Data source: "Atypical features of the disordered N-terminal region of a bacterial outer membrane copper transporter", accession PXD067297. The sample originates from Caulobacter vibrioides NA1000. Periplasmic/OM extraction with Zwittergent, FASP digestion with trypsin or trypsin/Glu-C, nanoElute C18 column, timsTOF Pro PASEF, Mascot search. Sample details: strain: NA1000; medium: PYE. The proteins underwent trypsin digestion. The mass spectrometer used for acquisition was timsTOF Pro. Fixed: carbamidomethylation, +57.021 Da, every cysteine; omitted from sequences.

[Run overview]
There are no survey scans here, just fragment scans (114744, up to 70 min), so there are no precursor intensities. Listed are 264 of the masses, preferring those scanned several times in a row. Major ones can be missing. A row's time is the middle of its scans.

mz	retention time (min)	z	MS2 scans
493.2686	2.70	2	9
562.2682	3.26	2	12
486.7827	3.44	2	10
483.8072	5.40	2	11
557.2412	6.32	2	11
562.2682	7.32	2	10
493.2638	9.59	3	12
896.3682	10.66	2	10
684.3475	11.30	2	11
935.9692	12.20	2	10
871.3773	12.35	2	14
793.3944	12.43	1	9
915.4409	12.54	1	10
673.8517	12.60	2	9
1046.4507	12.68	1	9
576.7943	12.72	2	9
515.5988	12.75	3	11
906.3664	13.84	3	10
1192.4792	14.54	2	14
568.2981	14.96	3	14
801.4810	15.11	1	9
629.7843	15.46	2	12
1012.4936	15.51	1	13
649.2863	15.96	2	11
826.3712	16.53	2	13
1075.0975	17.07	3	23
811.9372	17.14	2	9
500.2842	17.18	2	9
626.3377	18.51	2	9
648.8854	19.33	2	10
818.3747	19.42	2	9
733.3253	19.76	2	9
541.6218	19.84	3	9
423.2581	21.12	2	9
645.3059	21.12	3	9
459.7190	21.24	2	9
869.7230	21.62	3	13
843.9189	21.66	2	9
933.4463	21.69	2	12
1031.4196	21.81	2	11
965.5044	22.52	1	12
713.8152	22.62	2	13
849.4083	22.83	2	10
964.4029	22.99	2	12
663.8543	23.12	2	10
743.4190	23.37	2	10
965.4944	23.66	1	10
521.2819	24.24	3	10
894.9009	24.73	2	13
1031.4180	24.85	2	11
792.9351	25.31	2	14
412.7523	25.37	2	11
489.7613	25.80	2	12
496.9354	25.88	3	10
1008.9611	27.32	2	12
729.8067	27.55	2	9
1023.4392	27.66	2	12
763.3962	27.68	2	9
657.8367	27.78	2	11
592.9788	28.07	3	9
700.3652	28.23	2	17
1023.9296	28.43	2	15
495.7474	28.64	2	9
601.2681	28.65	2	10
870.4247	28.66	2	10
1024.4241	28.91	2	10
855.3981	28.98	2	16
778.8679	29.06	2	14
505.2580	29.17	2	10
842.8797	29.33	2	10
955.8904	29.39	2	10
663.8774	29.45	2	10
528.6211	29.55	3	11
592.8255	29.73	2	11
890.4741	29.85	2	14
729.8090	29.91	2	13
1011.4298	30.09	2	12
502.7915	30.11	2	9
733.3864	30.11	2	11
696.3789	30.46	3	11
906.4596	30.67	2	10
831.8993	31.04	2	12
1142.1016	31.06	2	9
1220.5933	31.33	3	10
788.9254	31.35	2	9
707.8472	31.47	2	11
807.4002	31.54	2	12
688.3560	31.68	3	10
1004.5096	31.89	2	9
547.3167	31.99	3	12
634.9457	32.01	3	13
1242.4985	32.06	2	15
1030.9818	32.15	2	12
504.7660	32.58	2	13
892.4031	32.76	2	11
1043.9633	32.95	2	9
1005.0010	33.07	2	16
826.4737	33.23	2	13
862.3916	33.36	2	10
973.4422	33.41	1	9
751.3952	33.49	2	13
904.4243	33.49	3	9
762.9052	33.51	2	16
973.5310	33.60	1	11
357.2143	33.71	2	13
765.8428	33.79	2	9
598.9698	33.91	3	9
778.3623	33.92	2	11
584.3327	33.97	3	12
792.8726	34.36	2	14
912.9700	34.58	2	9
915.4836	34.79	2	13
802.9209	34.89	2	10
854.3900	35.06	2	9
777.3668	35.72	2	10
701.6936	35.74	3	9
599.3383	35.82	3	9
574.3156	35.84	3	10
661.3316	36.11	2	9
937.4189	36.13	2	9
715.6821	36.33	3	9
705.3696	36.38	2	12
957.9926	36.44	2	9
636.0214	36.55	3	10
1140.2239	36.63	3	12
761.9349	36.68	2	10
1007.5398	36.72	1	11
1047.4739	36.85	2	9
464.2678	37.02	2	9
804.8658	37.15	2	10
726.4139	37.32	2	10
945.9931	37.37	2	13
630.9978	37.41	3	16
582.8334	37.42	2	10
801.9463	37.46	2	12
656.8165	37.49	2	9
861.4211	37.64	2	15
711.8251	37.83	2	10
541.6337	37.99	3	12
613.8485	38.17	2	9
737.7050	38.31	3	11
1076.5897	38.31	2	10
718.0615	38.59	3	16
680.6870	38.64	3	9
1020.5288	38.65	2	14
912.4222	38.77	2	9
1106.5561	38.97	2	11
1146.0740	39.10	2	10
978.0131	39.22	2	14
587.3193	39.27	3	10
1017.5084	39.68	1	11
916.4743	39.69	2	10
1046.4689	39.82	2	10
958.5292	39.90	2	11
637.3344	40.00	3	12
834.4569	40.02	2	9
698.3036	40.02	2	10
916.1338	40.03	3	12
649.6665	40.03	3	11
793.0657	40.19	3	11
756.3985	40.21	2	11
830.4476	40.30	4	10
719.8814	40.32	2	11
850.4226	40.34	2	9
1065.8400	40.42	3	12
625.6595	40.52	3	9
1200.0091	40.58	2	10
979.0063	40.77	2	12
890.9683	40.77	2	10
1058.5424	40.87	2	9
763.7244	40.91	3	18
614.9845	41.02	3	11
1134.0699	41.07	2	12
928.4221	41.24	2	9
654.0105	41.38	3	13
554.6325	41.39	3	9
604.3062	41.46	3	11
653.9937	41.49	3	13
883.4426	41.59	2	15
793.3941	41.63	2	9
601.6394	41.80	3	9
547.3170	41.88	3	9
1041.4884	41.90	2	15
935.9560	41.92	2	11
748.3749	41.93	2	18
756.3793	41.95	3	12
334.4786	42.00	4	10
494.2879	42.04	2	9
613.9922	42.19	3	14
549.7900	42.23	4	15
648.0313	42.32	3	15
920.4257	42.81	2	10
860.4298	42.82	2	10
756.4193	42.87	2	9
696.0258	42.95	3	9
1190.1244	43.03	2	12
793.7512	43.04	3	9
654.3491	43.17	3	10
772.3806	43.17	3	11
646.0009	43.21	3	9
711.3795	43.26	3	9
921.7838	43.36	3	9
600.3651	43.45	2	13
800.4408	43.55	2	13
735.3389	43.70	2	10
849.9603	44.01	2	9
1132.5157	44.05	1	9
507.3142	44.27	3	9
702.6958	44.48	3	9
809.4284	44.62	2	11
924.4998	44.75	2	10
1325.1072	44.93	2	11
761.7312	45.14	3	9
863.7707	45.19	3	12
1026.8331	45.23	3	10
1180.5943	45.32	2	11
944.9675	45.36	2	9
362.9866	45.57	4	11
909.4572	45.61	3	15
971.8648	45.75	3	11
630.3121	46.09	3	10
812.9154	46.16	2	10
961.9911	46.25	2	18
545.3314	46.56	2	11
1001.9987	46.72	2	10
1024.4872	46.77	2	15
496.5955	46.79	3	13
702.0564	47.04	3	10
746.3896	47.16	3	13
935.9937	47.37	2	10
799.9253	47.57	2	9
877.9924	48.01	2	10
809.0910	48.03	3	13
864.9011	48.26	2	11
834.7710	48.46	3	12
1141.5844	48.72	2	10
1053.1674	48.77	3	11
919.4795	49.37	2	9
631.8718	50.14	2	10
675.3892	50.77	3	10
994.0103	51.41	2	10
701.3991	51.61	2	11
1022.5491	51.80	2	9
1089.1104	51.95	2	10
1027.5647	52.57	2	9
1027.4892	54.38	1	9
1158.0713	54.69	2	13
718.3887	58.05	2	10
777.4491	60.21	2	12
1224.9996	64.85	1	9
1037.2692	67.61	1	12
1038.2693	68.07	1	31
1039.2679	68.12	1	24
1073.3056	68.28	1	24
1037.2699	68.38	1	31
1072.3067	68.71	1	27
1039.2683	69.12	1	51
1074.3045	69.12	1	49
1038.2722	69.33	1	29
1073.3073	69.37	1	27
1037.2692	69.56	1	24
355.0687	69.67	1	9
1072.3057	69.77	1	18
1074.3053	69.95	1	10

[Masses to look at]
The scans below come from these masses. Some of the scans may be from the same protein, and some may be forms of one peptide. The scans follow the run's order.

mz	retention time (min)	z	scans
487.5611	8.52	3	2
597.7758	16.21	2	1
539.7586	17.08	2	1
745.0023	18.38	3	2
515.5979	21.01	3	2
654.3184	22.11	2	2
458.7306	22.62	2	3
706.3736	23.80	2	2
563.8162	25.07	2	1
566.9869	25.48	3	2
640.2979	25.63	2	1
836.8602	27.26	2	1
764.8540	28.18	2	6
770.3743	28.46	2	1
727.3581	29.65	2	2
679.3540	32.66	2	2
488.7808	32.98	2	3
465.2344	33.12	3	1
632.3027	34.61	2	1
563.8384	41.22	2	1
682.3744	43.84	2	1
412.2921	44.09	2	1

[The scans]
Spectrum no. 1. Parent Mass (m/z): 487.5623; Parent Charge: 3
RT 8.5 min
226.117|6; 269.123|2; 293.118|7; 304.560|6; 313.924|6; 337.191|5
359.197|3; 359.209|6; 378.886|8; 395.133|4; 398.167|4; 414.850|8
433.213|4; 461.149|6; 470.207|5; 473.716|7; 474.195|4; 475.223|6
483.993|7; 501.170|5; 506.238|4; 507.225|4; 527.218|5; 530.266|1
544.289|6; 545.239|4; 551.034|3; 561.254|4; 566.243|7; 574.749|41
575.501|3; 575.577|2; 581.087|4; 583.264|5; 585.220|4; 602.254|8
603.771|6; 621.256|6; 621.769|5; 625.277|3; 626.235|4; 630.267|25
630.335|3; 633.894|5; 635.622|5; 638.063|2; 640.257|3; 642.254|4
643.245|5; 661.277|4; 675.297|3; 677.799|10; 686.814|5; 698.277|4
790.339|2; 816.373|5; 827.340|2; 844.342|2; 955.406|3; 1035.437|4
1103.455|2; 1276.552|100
Annotation: y11 = 1276.552; y10++ = 574.749; y11-NH3++ = 630.267; y8++ = 473.716; y10-NH3++ = 566.243; y12-NH3++ = 686.814; y4 = 561.254; b10-NH3++ = 506.238; internal-SDRD = 474.195; y3 = 433.213; y6 = 675.297; y7 = 790.339
Putative peptide: ALQSDRDGGQEER
Posterior probability: 0.99

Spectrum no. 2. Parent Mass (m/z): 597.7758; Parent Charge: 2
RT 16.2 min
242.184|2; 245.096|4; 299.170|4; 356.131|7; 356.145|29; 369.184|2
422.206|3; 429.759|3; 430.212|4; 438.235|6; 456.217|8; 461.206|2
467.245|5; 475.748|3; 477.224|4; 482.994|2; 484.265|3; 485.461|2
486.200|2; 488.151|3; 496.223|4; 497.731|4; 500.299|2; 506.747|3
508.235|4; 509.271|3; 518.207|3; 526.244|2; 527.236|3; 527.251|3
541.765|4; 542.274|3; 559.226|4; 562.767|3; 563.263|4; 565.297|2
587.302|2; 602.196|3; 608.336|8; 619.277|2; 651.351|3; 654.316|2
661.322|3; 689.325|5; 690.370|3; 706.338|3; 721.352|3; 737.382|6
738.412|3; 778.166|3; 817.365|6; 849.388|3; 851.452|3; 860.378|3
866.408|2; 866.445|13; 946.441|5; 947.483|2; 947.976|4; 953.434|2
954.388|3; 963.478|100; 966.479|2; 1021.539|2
Annotation: y8 = 963.478; internal-PEE = 356.145; y5 = 608.336; y3 = 438.235; y6 = 737.382; y8-NH3 = 946.441; y7-NH3 = 849.388; y4 = 509.271
Putative peptide: ACPEEVAYQK
Posterior probability: 0.99

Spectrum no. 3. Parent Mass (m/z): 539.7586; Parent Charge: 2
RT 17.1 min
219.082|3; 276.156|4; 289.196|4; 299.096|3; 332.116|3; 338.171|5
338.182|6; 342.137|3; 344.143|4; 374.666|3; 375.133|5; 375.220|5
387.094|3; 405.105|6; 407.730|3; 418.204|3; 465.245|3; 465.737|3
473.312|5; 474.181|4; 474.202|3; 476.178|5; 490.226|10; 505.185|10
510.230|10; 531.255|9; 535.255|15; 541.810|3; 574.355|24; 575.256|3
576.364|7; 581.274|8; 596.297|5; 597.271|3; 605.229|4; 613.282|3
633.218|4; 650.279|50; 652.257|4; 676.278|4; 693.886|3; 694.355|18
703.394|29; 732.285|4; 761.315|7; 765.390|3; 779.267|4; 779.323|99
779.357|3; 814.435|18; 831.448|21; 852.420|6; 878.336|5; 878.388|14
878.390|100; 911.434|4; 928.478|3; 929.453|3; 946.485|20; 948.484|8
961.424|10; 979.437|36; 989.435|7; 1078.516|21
Annotation: y7 = 878.390; y6 = 779.323; y5 = 650.279; y8 = 979.437; y4 = 535.255; y8-H2O = 961.424; y8++ = 490.226; y6-H2O = 761.315; internal-EDC = 405.105; internal-DCV = 375.133; y3 = 375.220; y2 = 276.156; internal-VED = 344.143; internal-EDC-H2O = 387.094
Putative peptide: VTVEDCVEK
Posterior probability: 0.99

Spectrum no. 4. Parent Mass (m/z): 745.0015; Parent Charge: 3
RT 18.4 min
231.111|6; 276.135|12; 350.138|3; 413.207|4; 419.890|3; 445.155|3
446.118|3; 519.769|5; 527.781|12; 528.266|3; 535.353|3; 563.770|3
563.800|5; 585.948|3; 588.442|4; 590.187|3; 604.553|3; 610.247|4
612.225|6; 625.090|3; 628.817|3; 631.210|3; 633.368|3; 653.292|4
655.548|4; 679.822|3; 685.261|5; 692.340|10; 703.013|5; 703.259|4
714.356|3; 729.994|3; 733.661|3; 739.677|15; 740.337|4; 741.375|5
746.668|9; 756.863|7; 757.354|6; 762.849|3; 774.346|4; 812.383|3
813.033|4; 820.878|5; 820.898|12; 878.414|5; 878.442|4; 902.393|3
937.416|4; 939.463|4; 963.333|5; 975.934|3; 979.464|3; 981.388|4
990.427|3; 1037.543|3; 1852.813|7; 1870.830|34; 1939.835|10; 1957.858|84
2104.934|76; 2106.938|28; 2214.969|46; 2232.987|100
Annotation: precursor = 2232.987; y18 = 1957.858; y19 = 2104.934; y17 = 1870.830; y10++ = 527.781; b3 = 276.135; y15++ = 820.898; y18-H2O = 1939.835; y13++ = 692.340; y17-H2O = 1852.813; y14++ = 756.863; y16++ = 878.414; b7-H2O = 703.259; y18+++ = 653.292; y15-NH3++ = 812.383; y7 = 714.356; y10-NH3 = 1037.543
Putative peptide: GAFSDDQEEEAPSRPAGPHVH
Posterior probability: 0.90

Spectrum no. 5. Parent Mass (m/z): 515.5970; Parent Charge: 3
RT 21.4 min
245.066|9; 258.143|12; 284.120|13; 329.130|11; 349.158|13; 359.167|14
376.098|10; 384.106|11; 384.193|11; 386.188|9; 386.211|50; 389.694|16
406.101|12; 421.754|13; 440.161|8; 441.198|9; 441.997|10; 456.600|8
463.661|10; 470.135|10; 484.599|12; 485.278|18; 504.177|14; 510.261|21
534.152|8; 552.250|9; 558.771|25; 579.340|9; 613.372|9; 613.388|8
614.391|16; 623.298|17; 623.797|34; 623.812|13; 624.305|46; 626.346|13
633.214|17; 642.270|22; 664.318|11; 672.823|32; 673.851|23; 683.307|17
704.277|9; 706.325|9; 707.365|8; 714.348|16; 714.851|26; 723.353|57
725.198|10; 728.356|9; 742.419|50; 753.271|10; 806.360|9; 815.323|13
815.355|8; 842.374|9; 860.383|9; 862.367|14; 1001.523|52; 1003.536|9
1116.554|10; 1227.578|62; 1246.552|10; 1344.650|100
Relative to scan 3, this peptide measures about 466.27 Da heavier. Shifted by that mass, divided by the ion's charge: that scan's y2 to 742.419 (y6 here), y4 to 1001.523 (y8 here), y5 to 1116.554 (y9 here), y7 to 1344.650 (y11 here), y8++ to 723.353 (y12++ here).
Annotation: y11 = 1344.650; y10-H2O = 1227.578; y12++ = 723.353; y8 = 1001.523; y3 = 386.211; y6 = 742.419; y11++ = 672.823; y12-NH3++ = 714.851; y9++ = 558.771; y4 = 485.278; y10++ = 623.298; y12-H2O++ = 714.348; internal-EK = 258.143; y11-NH3++ = 664.318; y9 = 1116.554; y5 = 613.372; b6 = 704.277
Putative peptide: VTVEDCVEKVPNR
Posterior probability: 0.99

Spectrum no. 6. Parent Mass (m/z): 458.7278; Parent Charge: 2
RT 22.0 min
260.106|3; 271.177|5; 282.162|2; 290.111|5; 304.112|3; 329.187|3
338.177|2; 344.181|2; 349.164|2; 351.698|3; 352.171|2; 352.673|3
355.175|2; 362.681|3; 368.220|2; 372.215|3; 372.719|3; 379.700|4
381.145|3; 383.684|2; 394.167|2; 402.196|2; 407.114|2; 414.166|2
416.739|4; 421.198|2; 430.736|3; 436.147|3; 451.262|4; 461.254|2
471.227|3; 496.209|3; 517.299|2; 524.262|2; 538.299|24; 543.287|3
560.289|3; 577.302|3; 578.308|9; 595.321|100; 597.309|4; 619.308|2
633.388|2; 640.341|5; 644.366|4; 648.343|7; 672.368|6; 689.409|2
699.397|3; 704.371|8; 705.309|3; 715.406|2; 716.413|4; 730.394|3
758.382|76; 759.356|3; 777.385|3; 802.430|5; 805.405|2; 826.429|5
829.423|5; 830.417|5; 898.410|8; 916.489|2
Annotation: y5 = 595.321; y6 = 758.382; y4 = 538.299; y2-NH3 = 271.177; y7 = 829.423; y3 = 451.262; y6++ = 379.700; y5-H2O = 577.302
Putative peptide: SAYGSYLR
Posterior probability: 0.99

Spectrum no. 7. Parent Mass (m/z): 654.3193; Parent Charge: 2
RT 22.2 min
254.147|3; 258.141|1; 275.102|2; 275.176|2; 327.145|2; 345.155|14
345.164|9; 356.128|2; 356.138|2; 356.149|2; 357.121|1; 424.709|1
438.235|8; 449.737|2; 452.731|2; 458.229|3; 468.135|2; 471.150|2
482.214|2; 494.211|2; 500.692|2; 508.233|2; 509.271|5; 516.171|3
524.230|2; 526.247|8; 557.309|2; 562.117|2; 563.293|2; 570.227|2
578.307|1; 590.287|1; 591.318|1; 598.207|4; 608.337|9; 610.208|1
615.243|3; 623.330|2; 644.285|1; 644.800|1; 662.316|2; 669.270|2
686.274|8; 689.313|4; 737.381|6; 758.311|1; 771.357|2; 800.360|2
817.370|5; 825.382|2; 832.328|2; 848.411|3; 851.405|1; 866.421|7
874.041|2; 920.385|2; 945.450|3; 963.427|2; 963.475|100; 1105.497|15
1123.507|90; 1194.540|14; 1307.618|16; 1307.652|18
Against scan 2, this peptide measures about 113.09 Da heavier. Recurring here: that scan's y3, y4, y5, y6 and y8.
Annotation: y8 = 963.475; y9 = 1123.507; precursor = 1307.618; y9-H2O = 1105.497; y10 = 1194.540; b3 = 345.155; y5 = 608.337; internal-PEEVA = 526.247; y3 = 438.235; y7 = 866.421; y6 = 737.381; y4 = 509.271; internal-PEEVAY = 689.313; y7-H2O = 848.411; internal-CPEE = 516.171; b3-H2O = 327.145; y7-H2O++ = 424.709; y2-NH3 = 258.141; y5-NH3 = 591.318
Putative peptide: IACPEEVAYQK
Posterior probability: 0.99

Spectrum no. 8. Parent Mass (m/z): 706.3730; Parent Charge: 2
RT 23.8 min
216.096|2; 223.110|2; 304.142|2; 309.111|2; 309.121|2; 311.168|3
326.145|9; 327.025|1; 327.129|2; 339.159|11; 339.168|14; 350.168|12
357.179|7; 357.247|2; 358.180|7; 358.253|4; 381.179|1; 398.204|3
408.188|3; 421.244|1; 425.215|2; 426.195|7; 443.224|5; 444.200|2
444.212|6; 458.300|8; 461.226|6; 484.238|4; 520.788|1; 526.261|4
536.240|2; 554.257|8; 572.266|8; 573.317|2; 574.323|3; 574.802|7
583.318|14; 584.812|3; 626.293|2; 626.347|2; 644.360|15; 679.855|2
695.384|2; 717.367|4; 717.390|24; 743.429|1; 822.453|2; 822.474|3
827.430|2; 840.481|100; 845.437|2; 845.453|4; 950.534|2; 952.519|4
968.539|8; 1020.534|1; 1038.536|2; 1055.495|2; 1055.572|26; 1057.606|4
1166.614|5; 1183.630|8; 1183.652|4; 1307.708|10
Annotation: y8 = 840.481; y10 = 1055.572; y6 = 644.360; b3-H2O = 339.168; y11-H2O++ = 583.318; y4 = 458.300; b5 = 572.266; y9 = 968.539; b5-H2O = 554.257; y11 = 1183.630; b3 = 357.179; b4-H2O = 426.195; b4 = 444.212; internal-VQSQ = 443.224; internal-PVADT = 484.238; y8-H2O = 822.474; internal-QS = 216.096; y3 = 357.247; y5 = 573.317; b10 = 1055.495; y10-NH3 = 1038.536; y6-H2O = 626.347; y9-H2O = 950.534; y7 = 743.429
Putative peptide: EVQSQPVADTPLK
Posterior probability: 0.99

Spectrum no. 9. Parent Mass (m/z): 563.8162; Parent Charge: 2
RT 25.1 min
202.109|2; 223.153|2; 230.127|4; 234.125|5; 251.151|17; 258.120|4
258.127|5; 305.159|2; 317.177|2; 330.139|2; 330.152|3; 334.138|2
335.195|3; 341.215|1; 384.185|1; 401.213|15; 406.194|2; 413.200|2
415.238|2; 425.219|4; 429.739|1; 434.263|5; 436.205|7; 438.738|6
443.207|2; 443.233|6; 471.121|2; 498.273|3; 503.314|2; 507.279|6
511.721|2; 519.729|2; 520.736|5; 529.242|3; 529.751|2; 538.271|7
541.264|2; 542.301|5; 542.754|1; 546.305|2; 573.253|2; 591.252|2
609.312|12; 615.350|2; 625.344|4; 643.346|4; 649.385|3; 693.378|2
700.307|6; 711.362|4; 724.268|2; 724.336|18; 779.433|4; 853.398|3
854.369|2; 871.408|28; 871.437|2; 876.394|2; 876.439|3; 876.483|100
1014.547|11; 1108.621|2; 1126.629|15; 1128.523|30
Annotation: y8 = 876.483; b2 = 251.151; precursor = 1126.629; internal-PMTL = 443.233; y9++ = 507.279; internal-PMTLV = 542.301; y4 = 434.263; y7 = 779.433; internal-PMTLVT = 643.346; y3 = 335.195; internal-PMT = 330.152; y9-H2O++ = 498.273; b6 = 693.378; a2 = 223.153; y8-H2O++ = 429.739
Putative peptide: LHPMTLVTSK
Posterior probability: 0.99
Likely co-fragmented peptide: AWFDAHPER [z=2] - b2 = 258.127; y3 = 401.213; y5 = 609.312; y6 = 724.336; y7 = 871.408

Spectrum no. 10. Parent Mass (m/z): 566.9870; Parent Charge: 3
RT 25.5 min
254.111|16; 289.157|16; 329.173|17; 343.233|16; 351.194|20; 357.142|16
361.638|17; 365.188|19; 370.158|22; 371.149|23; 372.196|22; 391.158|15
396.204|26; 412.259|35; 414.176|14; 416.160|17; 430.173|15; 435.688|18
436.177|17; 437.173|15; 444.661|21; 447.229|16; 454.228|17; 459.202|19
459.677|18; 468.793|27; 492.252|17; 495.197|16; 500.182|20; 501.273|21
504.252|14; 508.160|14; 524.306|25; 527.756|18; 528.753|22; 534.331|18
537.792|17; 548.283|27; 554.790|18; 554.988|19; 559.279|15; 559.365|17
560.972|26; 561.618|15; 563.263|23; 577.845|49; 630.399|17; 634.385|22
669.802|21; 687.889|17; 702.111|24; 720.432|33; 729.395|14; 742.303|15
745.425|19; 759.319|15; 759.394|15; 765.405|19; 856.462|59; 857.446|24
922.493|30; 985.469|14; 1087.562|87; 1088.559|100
Annotation: y10++ = 577.845; y13++ = 720.432; precursor-H2O+++ = 560.972; y14+++ = 524.306; y11++ = 634.385; y9++ = 534.331; y3 = 343.233; b4-H2O = 414.176; b9-H2O = 985.469
Putative peptide: QMTALSIEEKPKVPK
Posterior probability: 0.90

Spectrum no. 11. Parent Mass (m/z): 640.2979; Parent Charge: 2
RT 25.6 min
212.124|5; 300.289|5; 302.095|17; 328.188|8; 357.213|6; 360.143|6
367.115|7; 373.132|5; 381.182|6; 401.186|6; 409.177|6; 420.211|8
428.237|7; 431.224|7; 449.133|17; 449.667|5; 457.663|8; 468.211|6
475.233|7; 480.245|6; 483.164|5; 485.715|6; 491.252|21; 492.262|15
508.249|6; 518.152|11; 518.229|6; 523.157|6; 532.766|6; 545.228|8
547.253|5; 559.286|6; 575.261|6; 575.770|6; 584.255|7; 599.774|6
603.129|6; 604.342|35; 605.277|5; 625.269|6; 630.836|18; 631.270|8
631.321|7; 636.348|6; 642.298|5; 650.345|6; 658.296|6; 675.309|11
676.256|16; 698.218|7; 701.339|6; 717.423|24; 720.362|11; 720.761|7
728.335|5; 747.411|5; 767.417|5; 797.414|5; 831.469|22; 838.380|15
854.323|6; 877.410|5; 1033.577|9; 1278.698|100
Annotation: y6 = 604.342; y7 = 717.423; y8 = 831.469; y5 = 491.252; b3 = 302.095; b4 = 449.133; b6 = 676.256
Putative peptide: DDAM(ox)NLIASSAR
Posterior probability: 0.90

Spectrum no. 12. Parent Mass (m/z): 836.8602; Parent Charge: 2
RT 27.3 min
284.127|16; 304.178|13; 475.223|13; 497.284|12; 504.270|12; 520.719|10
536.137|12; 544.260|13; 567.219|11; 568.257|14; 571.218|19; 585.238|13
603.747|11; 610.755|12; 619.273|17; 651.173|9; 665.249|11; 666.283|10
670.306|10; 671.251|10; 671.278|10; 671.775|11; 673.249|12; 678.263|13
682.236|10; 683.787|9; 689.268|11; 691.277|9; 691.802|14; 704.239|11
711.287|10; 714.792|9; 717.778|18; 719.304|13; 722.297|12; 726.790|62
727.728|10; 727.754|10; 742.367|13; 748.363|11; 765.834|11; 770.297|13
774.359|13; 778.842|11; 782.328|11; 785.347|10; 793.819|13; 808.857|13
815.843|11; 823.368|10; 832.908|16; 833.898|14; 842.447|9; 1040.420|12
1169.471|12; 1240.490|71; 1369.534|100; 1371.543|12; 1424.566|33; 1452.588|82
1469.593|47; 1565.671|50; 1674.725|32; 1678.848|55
Annotation: b12 = 1369.534; b13-H2O = 1452.588; b11 = 1240.490; b13-H2O++ = 726.790; b14-H2O = 1565.671; b10++ = 585.238; b9 = 1040.420; b10 = 1169.471; y5 = 504.270; b7 = 782.328; b6 = 711.287; b9++ = 520.719
Putative peptide: VDEHTEAEEEAETLA
Posterior probability: 0.70

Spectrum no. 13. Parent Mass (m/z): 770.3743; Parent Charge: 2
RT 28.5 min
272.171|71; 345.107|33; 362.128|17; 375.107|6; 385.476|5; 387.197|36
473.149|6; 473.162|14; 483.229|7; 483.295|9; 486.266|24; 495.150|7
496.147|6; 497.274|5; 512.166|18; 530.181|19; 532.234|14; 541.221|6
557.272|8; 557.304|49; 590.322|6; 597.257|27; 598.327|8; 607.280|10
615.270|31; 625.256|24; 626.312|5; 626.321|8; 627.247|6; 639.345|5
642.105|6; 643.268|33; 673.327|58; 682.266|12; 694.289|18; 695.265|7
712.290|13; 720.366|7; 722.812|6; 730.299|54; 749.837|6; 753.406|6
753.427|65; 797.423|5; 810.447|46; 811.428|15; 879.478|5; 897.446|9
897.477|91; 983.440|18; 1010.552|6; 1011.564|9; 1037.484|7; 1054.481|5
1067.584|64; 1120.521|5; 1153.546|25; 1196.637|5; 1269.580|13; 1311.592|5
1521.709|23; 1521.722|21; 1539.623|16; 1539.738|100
Annotation: precursor = 1539.738; y9 = 897.477; y2 = 272.171; y7 = 753.427; y11 = 1067.584; b8 = 730.299; y5 = 557.304; y8 = 810.447; y3 = 387.197; b4 = 345.107; b7 = 643.268; a7 = 615.270; b13 = 1153.546; b7-H2O = 625.256; y4 = 486.266; b6 = 530.181; b11 = 983.440; b5 = 473.162; b8-H2O = 712.290; y12++ = 598.327; y10 = 1010.552; y6-NH3 = 639.345; b12 = 1054.481; y10-NH3++ = 497.274
Putative peptide: DGGDQGLSGPVAVDPR
Posterior probability: 0.99

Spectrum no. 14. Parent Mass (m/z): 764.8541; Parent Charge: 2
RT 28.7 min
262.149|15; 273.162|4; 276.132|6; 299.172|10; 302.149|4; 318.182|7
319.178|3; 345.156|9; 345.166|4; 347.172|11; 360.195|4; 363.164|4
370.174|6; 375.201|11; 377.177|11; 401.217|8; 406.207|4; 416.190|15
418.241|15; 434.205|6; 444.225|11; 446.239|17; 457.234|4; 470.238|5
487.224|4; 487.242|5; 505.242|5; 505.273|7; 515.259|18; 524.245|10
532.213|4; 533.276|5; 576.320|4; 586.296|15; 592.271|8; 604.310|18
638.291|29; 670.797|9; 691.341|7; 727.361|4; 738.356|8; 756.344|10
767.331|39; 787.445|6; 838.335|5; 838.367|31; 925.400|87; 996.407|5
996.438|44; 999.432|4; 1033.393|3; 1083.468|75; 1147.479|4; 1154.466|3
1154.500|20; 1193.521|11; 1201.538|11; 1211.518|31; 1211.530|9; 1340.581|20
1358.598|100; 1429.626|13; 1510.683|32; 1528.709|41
Annotation: y13 = 1358.598; y8 = 925.400; y10 = 1083.468; y9 = 996.438; precursor = 1528.709; y6 = 767.331; y7 = 838.367; y5 = 638.291; y11 = 1154.500; y13-H2O = 1340.581; b6-H2O = 515.259; b7 = 604.310; b5 = 446.239; y2 = 262.149; b7-H2O = 586.296; y14 = 1429.626; internal-AFGA = 347.172; y3 = 377.177; b4 = 375.201; y12-H2O = 1193.521; y4 = 524.245; precursor-NH3++ = 756.344; y13-H2O++ = 670.797; y12 = 1211.530; b3 = 318.182; b8 = 691.341; a6 = 505.273; internal-AFG = 276.132; b6 = 533.276; internal-FGAS = 363.164
Putative peptide: VAFGASASAENFDSR
Posterior probability: 0.99

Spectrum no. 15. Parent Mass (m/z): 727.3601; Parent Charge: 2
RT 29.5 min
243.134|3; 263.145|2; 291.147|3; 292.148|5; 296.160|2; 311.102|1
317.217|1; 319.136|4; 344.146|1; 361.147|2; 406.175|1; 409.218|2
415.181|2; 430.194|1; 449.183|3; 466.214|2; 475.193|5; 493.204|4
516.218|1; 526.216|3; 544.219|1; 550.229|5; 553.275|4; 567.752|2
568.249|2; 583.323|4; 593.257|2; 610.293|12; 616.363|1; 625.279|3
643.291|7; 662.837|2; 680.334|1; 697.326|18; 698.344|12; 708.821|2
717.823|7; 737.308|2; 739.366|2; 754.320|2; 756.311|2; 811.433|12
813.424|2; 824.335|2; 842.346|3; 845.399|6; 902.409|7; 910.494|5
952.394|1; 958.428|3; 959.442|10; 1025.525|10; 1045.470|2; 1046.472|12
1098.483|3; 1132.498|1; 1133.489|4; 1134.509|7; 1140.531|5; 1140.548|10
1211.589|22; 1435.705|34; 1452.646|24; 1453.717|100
Annotation: precursor = 1453.717; y11 = 1211.589; y6 = 698.344; y7 = 811.433; y9 = 1025.525; y10 = 1140.548; b6 = 643.291; y8 = 910.494; y5 = 583.323; b2 = 243.134; b6-H2O = 625.279; b5-H2O = 526.216; b3-H2O = 296.160; y12++ = 662.837; internal-IADD = 415.181; y3 = 317.217; y6-H2O = 680.334; b5 = 544.219
Putative peptide: EIADDVIDHEGLK
Posterior probability: 0.99

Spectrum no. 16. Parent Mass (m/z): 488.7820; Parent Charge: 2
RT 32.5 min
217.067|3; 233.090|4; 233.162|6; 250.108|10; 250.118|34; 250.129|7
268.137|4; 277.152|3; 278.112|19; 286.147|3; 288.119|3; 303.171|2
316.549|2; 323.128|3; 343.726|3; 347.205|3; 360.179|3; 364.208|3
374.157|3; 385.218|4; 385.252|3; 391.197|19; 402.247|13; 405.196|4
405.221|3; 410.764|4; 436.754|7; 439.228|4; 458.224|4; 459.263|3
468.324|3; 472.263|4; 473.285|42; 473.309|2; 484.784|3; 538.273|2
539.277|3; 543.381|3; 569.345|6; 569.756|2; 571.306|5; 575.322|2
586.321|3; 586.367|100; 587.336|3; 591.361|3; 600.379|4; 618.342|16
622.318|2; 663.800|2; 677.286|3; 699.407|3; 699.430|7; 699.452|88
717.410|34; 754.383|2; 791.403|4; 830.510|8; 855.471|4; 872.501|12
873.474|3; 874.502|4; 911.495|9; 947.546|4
Annotation: y6 = 586.367; y7 = 699.452; y5 = 473.285; a2 = 250.118; b3 = 391.197; b2 = 278.112; y4 = 402.247; y6-NH3 = 569.345; y4-NH3 = 385.218; y3-NH3 = 286.147; b5 = 575.322
Putative peptide: NYILAVAGR
Posterior probability: 0.99

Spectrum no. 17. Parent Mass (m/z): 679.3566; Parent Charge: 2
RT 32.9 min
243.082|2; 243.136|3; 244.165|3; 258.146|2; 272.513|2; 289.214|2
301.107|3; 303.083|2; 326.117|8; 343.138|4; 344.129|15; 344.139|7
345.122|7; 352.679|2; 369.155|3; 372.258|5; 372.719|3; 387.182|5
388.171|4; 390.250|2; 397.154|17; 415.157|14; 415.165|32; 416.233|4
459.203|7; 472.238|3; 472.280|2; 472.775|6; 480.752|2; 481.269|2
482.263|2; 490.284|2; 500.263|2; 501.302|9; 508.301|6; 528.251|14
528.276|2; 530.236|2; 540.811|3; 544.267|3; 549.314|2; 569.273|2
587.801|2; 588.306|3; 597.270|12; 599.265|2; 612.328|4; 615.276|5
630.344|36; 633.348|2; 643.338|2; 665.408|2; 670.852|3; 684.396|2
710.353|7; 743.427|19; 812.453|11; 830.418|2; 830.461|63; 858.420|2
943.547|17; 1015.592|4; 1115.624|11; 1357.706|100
Annotation: precursor = 1357.706; y7 = 830.461; y5 = 630.344; b4 = 415.165; y6 = 743.427; y8 = 943.547; b4-H2O = 397.154; b3 = 344.129; b5 = 528.251; b6-H2O = 597.270; y10 = 1115.624; y7-H2O = 812.453; y4 = 501.302; b3-H2O = 326.117; b7-H2O = 710.353; y3 = 372.258; b6 = 615.276; y5-H2O = 612.328; precursor-NH3++ = 670.852; y2 = 244.165; b2 = 243.082; y8++ = 472.280; y10-H2O++ = 549.314; internal-EK = 258.146
Putative peptide: (pyro)-QMTALSIEEKPK
Posterior probability: 0.99

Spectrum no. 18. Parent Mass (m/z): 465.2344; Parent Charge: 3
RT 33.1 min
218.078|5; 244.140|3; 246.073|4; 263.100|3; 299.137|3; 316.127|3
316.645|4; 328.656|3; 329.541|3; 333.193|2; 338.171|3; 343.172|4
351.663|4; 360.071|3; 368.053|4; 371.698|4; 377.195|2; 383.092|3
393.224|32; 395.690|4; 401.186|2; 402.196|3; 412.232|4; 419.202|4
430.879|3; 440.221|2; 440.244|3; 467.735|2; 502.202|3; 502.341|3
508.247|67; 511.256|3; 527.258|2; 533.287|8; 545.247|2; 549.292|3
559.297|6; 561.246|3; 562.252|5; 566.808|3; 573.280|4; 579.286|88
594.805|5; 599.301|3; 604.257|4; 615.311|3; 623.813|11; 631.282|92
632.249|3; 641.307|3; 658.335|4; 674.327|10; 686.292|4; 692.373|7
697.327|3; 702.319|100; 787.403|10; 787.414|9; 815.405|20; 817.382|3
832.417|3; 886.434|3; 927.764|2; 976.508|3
Annotation: b6 = 702.319; b5 = 631.282; y5 = 579.286; y4 = 508.247; y3 = 393.224; b7 = 815.405; y11++ = 623.813; a6 = 674.327; a7 = 787.403; y6 = 692.373; y5-NH3 = 562.252; b3 = 419.202; b6++ = 351.663; b8 = 886.434; b2 = 263.100; y6-NH3++ = 338.171; b3-H2O = 401.186; internal-RPDA = 440.221
Putative peptide: FDRPDAIADFAR
Posterior probability: 0.99

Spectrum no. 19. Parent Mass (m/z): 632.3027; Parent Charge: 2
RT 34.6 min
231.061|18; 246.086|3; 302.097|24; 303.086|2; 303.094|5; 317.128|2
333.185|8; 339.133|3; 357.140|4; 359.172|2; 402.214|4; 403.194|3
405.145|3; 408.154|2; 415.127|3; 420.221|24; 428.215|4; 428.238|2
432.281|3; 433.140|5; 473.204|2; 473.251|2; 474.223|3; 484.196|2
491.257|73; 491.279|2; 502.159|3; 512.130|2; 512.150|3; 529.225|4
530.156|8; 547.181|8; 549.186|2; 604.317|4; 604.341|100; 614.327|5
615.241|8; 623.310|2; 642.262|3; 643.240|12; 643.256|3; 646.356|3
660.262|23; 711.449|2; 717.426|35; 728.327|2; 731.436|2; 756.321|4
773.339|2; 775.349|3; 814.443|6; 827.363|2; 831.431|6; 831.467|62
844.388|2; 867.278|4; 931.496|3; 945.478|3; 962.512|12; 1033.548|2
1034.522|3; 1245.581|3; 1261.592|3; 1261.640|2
Against scan 11, this peptide measures about 15.99 Da lighter. The peaks in common include that scan's b3, y5, y6, y7 and y8. Shifted by that mass: scan 11's b4 to 433.140, b6 to 660.262.
Annotation: y6 = 604.341; y5 = 491.257; y8 = 831.467; y7 = 717.426; y4 = 420.221; b3 = 302.097; b6 = 660.262; b2 = 231.061; y9 = 962.512; b6-NH3 = 643.240; b5 = 547.181; b5-NH3 = 530.156; y3 = 333.185; y8-NH3 = 814.443; b4 = 433.140; y4-H2O = 402.214; b7-NH3 = 756.321; a4 = 405.145; y5-NH3 = 474.223; y4-NH3 = 403.194; b6-H2O = 642.262; y9-NH3 = 945.478; b4-H2O = 415.127; y10 = 1033.548; y5-H2O = 473.251; b8 = 844.388; b7 = 773.339; internal-MNL = 359.172; b8-NH3 = 827.363; internal-AMN = 317.128
Putative peptide: DDAMNLIASSAR
Posterior probability: 0.99

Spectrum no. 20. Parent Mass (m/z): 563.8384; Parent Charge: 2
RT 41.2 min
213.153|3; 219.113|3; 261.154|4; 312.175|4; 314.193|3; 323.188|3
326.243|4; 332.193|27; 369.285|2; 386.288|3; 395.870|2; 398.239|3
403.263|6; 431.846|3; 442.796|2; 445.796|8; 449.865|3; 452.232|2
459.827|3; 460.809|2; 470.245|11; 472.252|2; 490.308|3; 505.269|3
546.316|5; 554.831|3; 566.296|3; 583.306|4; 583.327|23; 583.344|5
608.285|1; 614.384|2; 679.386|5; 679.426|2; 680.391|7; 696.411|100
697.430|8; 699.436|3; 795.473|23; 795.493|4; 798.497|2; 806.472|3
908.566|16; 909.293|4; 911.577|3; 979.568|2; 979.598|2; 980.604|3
Annotation: y6 = 696.411; b3 = 332.193; y5 = 583.327; y8 = 908.566; y4 = 470.245; y6-NH3 = 679.386; y7 = 795.493; y2 = 312.175; internal-LVL = 326.243; y7++ = 398.239; b2 = 219.113; y5-NH3 = 566.296; y9++ = 490.308; precursor-H2O++ = 554.831; y4-H2O = 452.232; y9 = 979.598
Putative peptide: FALVLLSAHR
Posterior probability: 0.99

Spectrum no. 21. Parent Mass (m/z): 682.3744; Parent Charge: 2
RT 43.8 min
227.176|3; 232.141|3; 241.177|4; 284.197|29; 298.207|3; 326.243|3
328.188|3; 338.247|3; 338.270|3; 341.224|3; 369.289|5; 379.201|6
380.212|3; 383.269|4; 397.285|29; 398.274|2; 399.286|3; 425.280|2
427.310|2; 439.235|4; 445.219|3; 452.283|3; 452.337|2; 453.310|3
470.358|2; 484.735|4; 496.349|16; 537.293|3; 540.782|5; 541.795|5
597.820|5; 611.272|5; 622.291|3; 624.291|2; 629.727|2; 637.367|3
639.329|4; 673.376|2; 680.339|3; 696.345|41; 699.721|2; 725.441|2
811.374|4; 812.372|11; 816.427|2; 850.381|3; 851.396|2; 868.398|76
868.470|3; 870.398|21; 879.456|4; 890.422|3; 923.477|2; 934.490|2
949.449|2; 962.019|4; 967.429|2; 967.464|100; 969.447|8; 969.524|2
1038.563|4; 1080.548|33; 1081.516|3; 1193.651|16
Annotation: y9 = 967.464; y8 = 868.398; y6 = 696.345; y10 = 1080.548; b3 = 284.197; b4 = 397.285; b5 = 496.349; a4 = 369.289; y10++ = 540.782; internal-LLVG = 383.269; y5 = 639.329; y7 = 811.374; y2 = 232.141; internal-LL = 227.176; internal-VLL = 326.243; y8-H2O = 850.381; y5-NH3 = 622.291; precursor-H2O++ = 673.376; y9-H2O = 949.449
Putative peptide: AVLLVGDGPYFGR
Posterior probability: 0.99

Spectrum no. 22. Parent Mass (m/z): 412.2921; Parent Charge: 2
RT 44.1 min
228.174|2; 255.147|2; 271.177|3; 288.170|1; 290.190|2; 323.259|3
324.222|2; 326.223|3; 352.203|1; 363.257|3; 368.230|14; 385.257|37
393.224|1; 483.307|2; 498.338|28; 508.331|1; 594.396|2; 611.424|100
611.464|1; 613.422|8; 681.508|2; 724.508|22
Annotation: y5 = 611.424; y3 = 385.257; y4 = 498.338; y6 = 724.508; y3-NH3 = 368.230; y2-NH3 = 271.177; y5-NH3 = 594.396
Putative peptide: VLLLPLR
Posterior probability: 0.90
Close rivals: VILLPLR [0.05]

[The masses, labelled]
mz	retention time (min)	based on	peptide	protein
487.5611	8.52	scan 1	ALQSDRDGGQEER	rpoZ
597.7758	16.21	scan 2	ACPEEVAYQK	Glucose-1-phosphate thymidylyltransferase (A0A0H3C7C7)
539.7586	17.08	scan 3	VTVEDCVEK	rpoZ
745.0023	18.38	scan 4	GAFSDDQEEEAPSRPAGPHVH	Uncharacterized protein (A0A0H3C9Y6)
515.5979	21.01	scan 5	VTVEDCVEKVPNR	rpoZ
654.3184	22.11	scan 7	IACPEEVAYQK	Glucose-1-phosphate thymidylyltransferase (A0A0H3C7C7)
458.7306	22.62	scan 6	SAYGSYLR	Glucose-1-phosphate thymidylyltransferase (A0A0H3C7C7)
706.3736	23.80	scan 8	EVQSQPVADTPLK	Beta-xylanase (A0A0H3CBI1)
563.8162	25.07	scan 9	LHPMTLVTSK	Glucose-1-phosphate thymidylyltransferase (A0A0H3C7C7)
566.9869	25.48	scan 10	QMTALSIEEKPKVPK	Glucose-1-phosphate thymidylyltransferase (A0A0H3C7C7)
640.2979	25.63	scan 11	DDAM(ox)NLIASSAR	chpT
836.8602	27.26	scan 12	VDEHTEAEEEAETLA (uncertain)	rpoZ, if the peptide is right
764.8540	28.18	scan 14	VAFGASASAENFDSR	chpT
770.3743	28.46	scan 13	DGGDQGLSGPVAVDPR	Acetyltransferase (A0A0H3C4I8)
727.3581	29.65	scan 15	EIADDVIDHEGLK	rpoZ
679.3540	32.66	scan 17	(pyro)-QMTALSIEEKPK	Glucose-1-phosphate thymidylyltransferase (A0A0H3C7C7)
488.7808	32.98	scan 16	NYILAVAGR	Beta-xylanase (A0A0H3CBI1)
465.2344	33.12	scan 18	FDRPDAIADFAR	Beta-xylanase (A0A0H3CBI1)
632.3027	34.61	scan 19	DDAMNLIASSAR	chpT
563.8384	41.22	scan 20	FALVLLSAHR	rpoZ
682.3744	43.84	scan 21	AVLLVGDGPYFGR	Acetyltransferase (A0A0H3C4I8)
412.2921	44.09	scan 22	VLLLPLR	Acetyltransferase (A0A0H3C4I8)

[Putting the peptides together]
- Scans 1, 3, 5, 15 and 20: 5 peptides of DNA-directed RNA polymerase subunit omega (rpoZ, B8H618). These scans cover residues 4-26, 52-64 and 106-118 of its 119 residues. Scan 12 may belong here too.
- Scans 2, 6, 7, 9, 10 and 17: 6 peptides of Glucose-1-phosphate thymidylyltransferase (CCNA_01199, A0A0H3C7C7). These scans cover residues 14-23, 151-165, 248-258 and 276-283 of its 289 residues.
- Scans 8, 16 and 18: 3 peptides of Beta-xylanase (CCNA_03137, A0A0H3CBI1). These scans cover residues 22-34, 86-97 and 134-142 of its 352 residues.
- Scans 11, 14 and 19: 2 peptides of Histidine phosphotransferase ChpT (chpT, A0A0H3CDR5). These scans cover residues 59-70 and 81-95 of its 225 residues.
- Scans 13, 21 and 22: 3 peptides of Acetyltransferase (CCNA_00410, A0A0H3C4I8). These scans cover residues 119-131 and 153-175 of its 176 residues.